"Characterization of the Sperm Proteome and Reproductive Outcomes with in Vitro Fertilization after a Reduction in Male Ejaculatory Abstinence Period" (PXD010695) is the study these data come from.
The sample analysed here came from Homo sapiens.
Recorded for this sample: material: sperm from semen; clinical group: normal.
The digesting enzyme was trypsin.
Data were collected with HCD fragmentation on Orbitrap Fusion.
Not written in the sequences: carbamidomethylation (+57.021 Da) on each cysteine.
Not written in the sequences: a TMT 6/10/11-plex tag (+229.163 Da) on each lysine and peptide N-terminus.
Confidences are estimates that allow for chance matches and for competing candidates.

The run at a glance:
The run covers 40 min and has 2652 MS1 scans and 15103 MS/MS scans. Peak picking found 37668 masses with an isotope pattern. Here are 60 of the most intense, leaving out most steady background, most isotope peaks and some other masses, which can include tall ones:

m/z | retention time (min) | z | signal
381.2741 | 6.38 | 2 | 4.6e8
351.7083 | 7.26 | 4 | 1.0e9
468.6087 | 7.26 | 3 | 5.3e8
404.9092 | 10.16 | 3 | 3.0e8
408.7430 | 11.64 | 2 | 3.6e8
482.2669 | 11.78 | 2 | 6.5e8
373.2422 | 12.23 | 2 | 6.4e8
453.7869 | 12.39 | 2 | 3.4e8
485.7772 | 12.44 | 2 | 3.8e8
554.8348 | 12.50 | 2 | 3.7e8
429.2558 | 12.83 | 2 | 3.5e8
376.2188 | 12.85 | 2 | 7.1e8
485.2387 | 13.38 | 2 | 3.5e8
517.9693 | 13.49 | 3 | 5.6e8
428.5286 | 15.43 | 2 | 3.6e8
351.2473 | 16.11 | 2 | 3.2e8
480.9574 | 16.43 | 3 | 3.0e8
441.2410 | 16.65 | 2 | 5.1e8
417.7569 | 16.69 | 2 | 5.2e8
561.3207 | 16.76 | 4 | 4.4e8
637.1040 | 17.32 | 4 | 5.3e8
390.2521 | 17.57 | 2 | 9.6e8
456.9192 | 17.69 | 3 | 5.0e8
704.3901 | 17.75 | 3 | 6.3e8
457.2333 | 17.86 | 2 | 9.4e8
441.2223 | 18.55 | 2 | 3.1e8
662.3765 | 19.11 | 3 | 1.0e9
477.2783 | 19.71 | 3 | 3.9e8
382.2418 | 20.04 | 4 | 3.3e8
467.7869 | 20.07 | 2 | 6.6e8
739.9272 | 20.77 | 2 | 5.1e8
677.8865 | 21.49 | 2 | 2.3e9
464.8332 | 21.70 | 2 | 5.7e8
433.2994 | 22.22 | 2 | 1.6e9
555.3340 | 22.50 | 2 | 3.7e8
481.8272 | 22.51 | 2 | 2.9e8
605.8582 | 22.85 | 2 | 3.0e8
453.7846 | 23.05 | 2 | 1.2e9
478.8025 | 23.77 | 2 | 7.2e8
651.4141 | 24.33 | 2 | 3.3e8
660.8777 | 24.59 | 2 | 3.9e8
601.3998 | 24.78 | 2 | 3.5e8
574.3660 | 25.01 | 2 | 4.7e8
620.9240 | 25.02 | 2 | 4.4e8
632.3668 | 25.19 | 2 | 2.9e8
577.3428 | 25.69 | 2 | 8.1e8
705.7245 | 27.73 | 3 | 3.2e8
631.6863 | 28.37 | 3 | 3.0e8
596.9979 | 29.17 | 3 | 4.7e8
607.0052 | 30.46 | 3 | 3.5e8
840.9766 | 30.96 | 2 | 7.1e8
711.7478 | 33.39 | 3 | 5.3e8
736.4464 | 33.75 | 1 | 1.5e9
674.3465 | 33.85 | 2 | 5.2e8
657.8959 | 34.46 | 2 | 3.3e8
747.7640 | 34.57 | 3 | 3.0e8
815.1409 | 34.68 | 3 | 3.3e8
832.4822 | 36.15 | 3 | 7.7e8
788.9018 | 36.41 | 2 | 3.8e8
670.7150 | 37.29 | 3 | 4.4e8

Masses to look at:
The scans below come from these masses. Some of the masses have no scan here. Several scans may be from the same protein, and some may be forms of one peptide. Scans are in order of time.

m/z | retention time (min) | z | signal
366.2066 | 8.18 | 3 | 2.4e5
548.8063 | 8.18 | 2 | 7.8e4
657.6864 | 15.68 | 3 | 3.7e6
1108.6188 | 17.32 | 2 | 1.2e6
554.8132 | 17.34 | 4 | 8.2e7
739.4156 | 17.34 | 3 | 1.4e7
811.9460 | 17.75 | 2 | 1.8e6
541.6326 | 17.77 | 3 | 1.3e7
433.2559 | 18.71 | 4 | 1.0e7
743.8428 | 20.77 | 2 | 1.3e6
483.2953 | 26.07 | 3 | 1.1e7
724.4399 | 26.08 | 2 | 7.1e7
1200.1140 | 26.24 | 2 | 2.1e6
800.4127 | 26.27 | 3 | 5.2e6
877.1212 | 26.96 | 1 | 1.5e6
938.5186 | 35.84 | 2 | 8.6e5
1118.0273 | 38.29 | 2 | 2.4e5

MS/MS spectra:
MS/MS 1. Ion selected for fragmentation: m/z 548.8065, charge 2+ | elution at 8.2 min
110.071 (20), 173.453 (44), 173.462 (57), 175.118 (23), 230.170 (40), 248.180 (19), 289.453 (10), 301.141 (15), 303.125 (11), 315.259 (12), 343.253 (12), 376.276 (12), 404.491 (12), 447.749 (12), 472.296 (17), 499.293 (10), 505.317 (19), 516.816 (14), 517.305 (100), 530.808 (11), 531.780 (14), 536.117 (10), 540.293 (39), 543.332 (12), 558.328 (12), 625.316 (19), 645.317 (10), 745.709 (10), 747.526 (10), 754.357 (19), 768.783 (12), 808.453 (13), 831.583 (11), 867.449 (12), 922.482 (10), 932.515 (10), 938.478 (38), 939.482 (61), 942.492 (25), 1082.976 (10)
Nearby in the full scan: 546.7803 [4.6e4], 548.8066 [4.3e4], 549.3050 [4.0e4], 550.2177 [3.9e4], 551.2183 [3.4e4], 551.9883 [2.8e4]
Fragment annotation: 175.118 is y1, 625.316 is y5, 754.357 is y6, 343.253 is b1, 472.296 is b2, 543.332 is b3, 808.453 is b5, 315.259 is a1, 540.293 is p-NH3++, 110.071 is imm. H, 230.170 is intact tag
Ranking:
1. LEAHQNR 0.98
Protein: Probable E3 ubiquitin-protein ligase HERC1 (HERC1, Q15751)

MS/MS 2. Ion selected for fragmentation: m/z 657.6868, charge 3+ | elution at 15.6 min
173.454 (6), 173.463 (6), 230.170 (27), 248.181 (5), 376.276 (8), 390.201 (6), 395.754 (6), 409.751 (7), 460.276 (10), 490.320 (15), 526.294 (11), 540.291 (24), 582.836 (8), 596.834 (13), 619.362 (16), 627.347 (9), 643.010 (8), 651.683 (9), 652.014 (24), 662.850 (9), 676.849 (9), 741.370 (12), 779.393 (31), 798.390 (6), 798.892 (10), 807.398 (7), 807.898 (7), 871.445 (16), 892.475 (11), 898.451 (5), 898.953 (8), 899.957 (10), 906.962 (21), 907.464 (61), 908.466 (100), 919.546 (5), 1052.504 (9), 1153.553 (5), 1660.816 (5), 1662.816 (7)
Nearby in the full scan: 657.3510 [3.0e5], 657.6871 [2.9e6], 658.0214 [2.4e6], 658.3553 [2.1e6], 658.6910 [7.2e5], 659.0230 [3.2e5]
Fragment annotation: 376.276 is y1, 490.320 is y2, 619.362 is y3, 779.393 is y4, 892.475 is y5, 1052.504 is y6, 1153.553 is y7, 390.201 is b1, 409.751 is b3++, 919.546 is b4, 460.276 is b4++, 540.291 is b5++, 596.834 is b6++, 676.849 is b7++, 741.370 is b8++, 798.390 is b9++, 651.683 is p-H2O+++, 652.014 is p-NH3+++, 230.170 is intact tag, 798.892 is b9++ isotope
Ranking:
1. CKATCLCENK 0.99
Protein: Cysteine-rich secretory protein 2 (CRISP2, P16562)

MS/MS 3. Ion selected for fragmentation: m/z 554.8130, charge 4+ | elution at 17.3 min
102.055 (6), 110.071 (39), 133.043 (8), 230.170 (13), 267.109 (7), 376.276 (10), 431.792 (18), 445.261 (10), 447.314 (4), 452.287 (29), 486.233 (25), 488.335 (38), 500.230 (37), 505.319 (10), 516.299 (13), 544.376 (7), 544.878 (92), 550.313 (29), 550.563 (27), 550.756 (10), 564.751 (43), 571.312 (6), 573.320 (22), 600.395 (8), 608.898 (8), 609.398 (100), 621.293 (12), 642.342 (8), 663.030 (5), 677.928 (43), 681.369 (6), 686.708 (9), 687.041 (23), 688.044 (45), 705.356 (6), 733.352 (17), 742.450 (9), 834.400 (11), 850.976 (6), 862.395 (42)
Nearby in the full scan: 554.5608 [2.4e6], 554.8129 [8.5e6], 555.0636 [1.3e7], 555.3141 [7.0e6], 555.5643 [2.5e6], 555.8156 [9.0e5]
Fragment annotation: 376.276 is y1, 505.319 is y2, 431.792 is y3++, 488.335 is y4++, 544.878 is y5++, 609.398 is y6++, 677.928 is y7++, 452.287 is y7+++, 742.450 is y8++, 850.976 is y10++, 445.261 is b2, 516.299 is b3, 573.320 is b4, 733.352 is b5, 862.395 is b6, 500.230 is b7++, 564.751 is b8++, 621.293 is b9++, 571.312 is b11+++, 600.395 is y6-H2O++, 705.356 is a5, 834.400 is a6, 550.313 is p-H2O++++, 550.563 is p-NH3++++, 267.109 is internal-EH, 102.055 is imm. E, 110.071 is imm. H, 133.043 is imm. C(cam), 230.170 is intact tag
Ranking:
1. NTAGCEHELLKEK 0.99
Protein: Cysteine-rich secretory protein 2 (CRISP2, P16562)

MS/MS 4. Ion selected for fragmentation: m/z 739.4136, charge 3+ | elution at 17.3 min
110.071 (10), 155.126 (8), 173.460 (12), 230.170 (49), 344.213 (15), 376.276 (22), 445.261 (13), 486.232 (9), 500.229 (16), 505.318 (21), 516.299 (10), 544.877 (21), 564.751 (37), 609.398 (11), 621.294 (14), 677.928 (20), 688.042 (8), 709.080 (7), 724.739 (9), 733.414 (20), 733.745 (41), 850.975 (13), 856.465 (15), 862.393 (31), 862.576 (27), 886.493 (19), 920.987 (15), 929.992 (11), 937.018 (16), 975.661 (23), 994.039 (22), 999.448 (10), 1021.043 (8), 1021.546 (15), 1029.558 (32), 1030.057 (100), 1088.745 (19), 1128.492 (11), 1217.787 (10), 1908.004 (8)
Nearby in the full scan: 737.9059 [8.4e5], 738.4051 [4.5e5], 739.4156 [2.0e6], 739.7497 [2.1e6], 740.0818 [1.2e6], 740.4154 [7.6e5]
Same neutral mass as scan 3, in a different charge state and at about the same time. The peaks in common include that scan's b8++, b9++, y1, y2, y5++, y6++, y7++ and y10++.
Fragment annotation: 376.276 is y1, 505.318 is y2, 862.576 is y3, 975.661 is y4, 1088.745 is y5, 544.877 is y5++, 1217.787 is y6, 609.398 is y6++, 677.928 is y7++, 850.975 is y10++, 886.493 is y11++, 937.018 is y12++, 344.213 is b1, 445.261 is b2, 516.299 is b3, 862.393 is b6, 999.448 is b7, 500.229 is b7++, 1128.492 is b8, 564.751 is b8++, 621.294 is b9++, 856.465 is b11++, 920.987 is b12++, 733.414 is p-H2O+++, 733.745 is p-NH3+++, 110.071 is imm. H, 230.170 is intact tag
Ranking:
1. NTAGCEHELLKEK 0.99
Protein: Cysteine-rich secretory protein 2 (CRISP2, P16562)

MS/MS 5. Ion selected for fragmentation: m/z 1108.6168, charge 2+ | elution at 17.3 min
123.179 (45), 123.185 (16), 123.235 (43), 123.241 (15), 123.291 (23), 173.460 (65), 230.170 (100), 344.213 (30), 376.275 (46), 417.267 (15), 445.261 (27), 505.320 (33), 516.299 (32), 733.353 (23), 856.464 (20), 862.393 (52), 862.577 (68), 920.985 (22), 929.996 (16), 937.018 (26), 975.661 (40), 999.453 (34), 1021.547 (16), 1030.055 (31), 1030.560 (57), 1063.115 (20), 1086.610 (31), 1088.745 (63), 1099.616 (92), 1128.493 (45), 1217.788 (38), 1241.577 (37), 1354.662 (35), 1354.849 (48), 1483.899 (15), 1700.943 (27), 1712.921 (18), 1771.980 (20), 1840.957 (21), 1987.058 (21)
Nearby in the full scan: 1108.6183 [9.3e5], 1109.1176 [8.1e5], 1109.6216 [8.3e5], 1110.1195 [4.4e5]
Same neutral mass as scan 4, in a different charge state and at about the same time. Shared peaks include that scan's b12++, y1, y2, y3, y4, y5, y6 and y12++.
Fragment annotation: 376.275 is y1, 505.320 is y2, 862.577 is y3, 975.661 is y4, 1088.745 is y5, 1217.788 is y6, 1354.849 is y7, 1483.899 is y8, 1700.943 is y10, 1771.980 is y11, 937.018 is y12++, 344.213 is b1, 445.261 is b2, 516.299 is b3, 733.353 is b5, 862.393 is b6, 999.453 is b7, 1128.493 is b8, 1241.577 is b9, 1354.662 is b10, 856.464 is b11++, 1840.957 is b12, 920.985 is b12++, 417.267 is a2, 1099.616 is p-H2O++, 230.170 is intact tag
Ranking:
1. NTAGCEHELLKEK 0.99
Protein: Cysteine-rich secretory protein 2 (CRISP2, P16562)

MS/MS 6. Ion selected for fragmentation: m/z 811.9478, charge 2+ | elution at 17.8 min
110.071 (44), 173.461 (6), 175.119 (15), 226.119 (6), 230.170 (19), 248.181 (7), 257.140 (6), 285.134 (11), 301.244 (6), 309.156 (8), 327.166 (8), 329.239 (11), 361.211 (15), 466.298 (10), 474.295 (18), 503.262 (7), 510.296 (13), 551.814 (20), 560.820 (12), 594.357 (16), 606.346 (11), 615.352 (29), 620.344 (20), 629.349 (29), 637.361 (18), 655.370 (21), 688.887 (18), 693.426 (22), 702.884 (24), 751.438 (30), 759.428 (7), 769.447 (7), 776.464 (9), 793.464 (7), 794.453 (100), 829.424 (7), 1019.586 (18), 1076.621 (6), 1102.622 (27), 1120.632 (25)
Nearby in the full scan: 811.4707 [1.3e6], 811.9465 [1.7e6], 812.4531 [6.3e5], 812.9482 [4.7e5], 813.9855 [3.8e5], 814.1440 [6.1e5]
Fragment annotation: 503.262 is y4, 829.424 is y7, 329.239 is b1, 466.298 is b2, 594.357 is b3, 693.426 is b4, 1019.586 is b7, 510.296 is b7++, 1120.632 is b8, 560.820 is b8++, 629.349 is b9++, 702.884 is b10++, 759.428 is b11++, 776.464 is b5-H2O, 1102.622 is b8-H2O, 551.814 is b8-H2O++, 620.344 is b9-H2O++, 301.244 is a1, 226.119 is internal-PQ, 257.140 is internal-HF-CO, 285.134 is internal-HF, 309.156 is internal-TPQ-H2O, 327.166 is internal-TPQ, 110.071 is imm. H, 230.170 is intact tag
Ranking:
1. VHQVTPQTHFIS 0.99
Protein: PITH domain-containing protein 1 (PITHD1, Q9GZP4)

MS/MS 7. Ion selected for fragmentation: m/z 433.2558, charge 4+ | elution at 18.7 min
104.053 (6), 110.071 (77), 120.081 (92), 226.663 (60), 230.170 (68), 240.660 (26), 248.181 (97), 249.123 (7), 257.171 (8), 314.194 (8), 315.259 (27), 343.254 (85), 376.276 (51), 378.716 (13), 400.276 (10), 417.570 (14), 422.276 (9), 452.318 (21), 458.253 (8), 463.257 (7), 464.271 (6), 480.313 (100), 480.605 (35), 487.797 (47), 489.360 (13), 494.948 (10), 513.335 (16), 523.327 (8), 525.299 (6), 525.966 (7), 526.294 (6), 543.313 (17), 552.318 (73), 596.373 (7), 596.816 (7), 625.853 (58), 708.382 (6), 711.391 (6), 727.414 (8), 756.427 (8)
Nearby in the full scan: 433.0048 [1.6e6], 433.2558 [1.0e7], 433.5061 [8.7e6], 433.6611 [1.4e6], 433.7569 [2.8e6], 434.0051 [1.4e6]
Fragment annotation: none made
Ranking: no peptide assigned

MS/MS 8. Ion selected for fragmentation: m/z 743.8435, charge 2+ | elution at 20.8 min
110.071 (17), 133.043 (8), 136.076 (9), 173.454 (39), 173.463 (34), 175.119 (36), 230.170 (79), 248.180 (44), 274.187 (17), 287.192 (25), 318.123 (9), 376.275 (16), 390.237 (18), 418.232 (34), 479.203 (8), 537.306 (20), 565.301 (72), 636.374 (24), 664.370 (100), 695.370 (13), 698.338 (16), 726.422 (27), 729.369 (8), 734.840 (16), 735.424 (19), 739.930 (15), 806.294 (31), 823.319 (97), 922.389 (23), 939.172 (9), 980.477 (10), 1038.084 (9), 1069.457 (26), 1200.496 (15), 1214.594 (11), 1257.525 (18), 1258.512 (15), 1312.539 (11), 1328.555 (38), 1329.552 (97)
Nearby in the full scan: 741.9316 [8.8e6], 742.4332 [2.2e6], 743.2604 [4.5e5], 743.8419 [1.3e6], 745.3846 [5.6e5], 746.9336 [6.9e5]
Fragment annotation: 175.119 is y1, 479.203 is y4, 823.319 is y7, 922.389 is y8, 1069.457 is y9, 1200.496 is y10, 287.192 is b1, 418.232 is b2, 565.301 is b3, 664.370 is b4, 318.123 is y2-NH3, 806.294 is y7-NH3, 390.237 is a2, 537.306 is a3, 636.374 is a4, 734.840 is p-H2O++, 133.043 is imm. C(cam), 230.170 is intact tag
Ranking:
1. GMFVPSCSGCR 0.99
Protein: Natural resistance-associated macrophage protein 2 (SLC11A2, P49281)

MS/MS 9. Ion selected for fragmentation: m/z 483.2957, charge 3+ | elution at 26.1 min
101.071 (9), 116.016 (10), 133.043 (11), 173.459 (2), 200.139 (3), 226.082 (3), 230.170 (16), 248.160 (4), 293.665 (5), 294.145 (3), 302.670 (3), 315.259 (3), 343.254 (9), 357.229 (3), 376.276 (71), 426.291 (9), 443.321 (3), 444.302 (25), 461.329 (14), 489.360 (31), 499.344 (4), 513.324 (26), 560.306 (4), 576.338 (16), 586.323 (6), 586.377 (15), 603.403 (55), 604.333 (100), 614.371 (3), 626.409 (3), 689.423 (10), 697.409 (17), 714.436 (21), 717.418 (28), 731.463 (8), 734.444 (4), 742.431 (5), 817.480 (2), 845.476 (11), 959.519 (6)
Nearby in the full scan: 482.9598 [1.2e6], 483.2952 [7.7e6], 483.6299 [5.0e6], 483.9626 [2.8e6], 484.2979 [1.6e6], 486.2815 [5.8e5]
Fragment annotation: 376.276 is y1, 489.360 is y2, 603.403 is y3, 731.463 is y4, 343.254 is b1, 444.302 is b2, 604.333 is b3, 717.418 is b4, 845.476 is b5, 959.519 is b6, 586.377 is y3-NH3, 714.436 is y4-NH3, 426.291 is b2-H2O, 586.323 is b3-H2O, 315.259 is a1, 576.338 is a3, 689.423 is a4, 817.480 is a5, 101.071 is imm. Q, 133.043 is imm. C(cam), 230.170 is intact tag
Ranking:
1. LTCLQNLK 0.99
Protein: Complement decay-accelerating factor (CD55, P08174)

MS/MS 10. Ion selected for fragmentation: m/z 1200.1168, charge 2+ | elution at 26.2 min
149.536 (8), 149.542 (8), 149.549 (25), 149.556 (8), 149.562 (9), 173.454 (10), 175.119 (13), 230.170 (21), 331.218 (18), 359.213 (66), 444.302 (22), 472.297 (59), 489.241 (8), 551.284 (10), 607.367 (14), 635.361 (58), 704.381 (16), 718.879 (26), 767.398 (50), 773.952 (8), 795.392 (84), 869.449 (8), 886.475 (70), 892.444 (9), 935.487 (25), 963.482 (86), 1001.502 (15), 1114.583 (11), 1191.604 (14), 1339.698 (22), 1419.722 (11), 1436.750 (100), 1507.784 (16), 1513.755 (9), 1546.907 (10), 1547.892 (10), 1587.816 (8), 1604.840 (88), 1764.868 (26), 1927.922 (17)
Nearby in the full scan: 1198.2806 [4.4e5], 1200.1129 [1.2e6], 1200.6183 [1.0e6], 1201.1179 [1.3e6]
Fragment annotation: 175.119 is y1, 489.241 is y4, 886.475 is y8, 1001.502 is y9, 1114.583 is y10, 1339.698 is y12, 1436.750 is y13, 718.879 is y13++, 1507.784 is y14, 1604.840 is y15, 1764.868 is y16, 1927.922 is y17, 359.213 is b1, 472.297 is b2, 635.361 is b3, 795.392 is b4, 892.444 is b5, 963.482 is b6, 1513.755 is b11, 869.449 is y8-NH3, 1419.722 is y13-NH3, 1587.816 is y15-NH3, 331.218 is a1, 444.302 is a2, 607.367 is a3, 767.398 is a4, 935.487 is a6, 1191.604 is p-NH3++, 551.284 is internal-PPQID, 230.170 is intact tag
Ranking:
1. EIYCPAPPQIDNGIIQGER 0.99
Protein: Complement decay-accelerating factor (CD55, P08174)

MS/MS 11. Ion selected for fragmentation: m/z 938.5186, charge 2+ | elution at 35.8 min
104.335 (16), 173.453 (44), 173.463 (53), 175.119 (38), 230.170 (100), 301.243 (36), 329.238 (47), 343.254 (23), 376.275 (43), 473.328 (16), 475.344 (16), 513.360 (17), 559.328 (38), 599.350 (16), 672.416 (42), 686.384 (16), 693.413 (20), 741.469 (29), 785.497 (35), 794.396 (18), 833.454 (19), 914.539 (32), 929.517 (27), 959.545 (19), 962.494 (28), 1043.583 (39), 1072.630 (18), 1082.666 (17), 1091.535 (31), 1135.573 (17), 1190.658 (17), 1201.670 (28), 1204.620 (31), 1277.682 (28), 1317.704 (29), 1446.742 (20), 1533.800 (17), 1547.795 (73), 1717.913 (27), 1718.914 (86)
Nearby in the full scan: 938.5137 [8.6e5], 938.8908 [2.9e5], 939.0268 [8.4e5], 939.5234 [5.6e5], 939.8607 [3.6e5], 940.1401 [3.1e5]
Fragment annotation: 175.119 is y1, 599.350 is y5, 686.384 is y6, 833.454 is y7, 962.494 is y8, 1091.535 is y9, 1204.620 is y10, 1317.704 is y11, 1446.742 is y12, 1547.795 is y13, 329.238 is b1, 559.328 is b3, 672.416 is b4, 785.497 is b5, 914.539 is b6, 1043.583 is b7, 1190.658 is b8, 1277.682 is b9, 301.243 is a1, 929.517 is p-H2O++, 230.170 is intact tag
Ranking:
1. VTELLEEFSPVVER 0.99
Protein: DNA polymerase iota (POLI, Q9UNA4)
Likely co-fragmented peptide: LGILDLLDEECK, 2+, precursor 938.53. Ions: 376.275 is y1, 513.360 is b3, 741.469 is b5, 794.396 is y4, 1082.666 is b8, 1533.800 is y11

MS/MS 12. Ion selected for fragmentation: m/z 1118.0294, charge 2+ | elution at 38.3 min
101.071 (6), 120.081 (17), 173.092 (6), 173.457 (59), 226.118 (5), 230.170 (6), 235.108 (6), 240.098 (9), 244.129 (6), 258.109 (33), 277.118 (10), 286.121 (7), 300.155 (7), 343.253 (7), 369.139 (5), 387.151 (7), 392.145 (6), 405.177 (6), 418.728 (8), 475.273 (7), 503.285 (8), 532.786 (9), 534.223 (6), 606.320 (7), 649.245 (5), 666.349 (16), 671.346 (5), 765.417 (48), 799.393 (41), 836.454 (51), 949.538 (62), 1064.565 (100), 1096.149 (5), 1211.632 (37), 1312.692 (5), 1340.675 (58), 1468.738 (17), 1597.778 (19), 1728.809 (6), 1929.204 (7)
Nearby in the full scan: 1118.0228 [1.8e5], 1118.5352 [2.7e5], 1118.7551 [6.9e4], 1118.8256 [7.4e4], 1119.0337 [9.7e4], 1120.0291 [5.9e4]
Fragment annotation: 343.253 is b1, 503.285 is b2, 666.349 is b3, 765.417 is b4, 836.454 is b5, 949.538 is b6, 1064.565 is b7, 1211.632 is b8, 1340.675 is b9, 1468.738 is b10, 1597.778 is b11, 1728.809 is b12, 173.092 is internal-AT, 226.118 is internal-ATA-H2O, 240.098 is internal-EQ-H2O, 244.129 is internal-ATA, 258.109 is internal-EQ, 277.118 is internal-FE, 300.155 is internal-ALD, 369.139 is internal-EQE-H2O, 387.151 is internal-EQE, 392.145 is internal-DFE, 405.177 is internal-FEQ, 534.223 is internal-FEQE, 101.071 is imm. Q, 120.081 is imm. F, 230.170 is intact tag
Ranking:
1. LCYVALDFEQEMATAASS 0.99
Protein: Actin, cytoplasmic 1 (ACTB, P60709) (or a close relative)

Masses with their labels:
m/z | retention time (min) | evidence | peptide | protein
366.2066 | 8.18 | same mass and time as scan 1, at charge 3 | LEAHQNR | HERC1
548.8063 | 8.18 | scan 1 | LEAHQNR | HERC1
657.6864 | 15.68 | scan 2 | CKATCLCENK | CRISP2
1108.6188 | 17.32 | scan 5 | NTAGCEHELLKEK | CRISP2
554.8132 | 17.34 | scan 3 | NTAGCEHELLKEK | CRISP2
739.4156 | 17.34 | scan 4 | NTAGCEHELLKEK | CRISP2
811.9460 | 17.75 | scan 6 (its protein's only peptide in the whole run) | VHQVTPQTHFIS | PITHD1 (rests on one peptide)
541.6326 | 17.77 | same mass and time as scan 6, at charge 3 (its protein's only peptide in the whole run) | VHQVTPQTHFIS | PITHD1 (rests on one peptide)
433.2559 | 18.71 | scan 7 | unassigned | -
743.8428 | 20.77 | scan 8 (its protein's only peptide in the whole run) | GMFVPSCSGCR | SLC11A2 (rests on one peptide)
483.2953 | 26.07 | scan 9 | LTCLQNLK | CD55
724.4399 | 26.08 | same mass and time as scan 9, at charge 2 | LTCLQNLK | CD55
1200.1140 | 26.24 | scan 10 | EIYCPAPPQIDNGIIQGER | CD55
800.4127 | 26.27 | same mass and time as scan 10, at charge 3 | EIYCPAPPQIDNGIIQGER | CD55
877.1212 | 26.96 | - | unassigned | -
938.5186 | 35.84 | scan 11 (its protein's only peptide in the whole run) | VTELLEEFSPVVER | POLI (rests on one peptide)
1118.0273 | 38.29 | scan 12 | LCYVALDFEQEMATAASS | ACTB (or a close relative)

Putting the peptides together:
- Scans 2, 3, 4 and 5: 2 peptides of Cysteine-rich secretory protein 2 (CRISP2, P16562). These scans cover residues 219-241 of its 243 residues.
- Scans 9 and 10: 2 peptides of Complement decay-accelerating factor (CD55, P08174). These scans cover residues 143-150 and 222-240 of its 381 residues.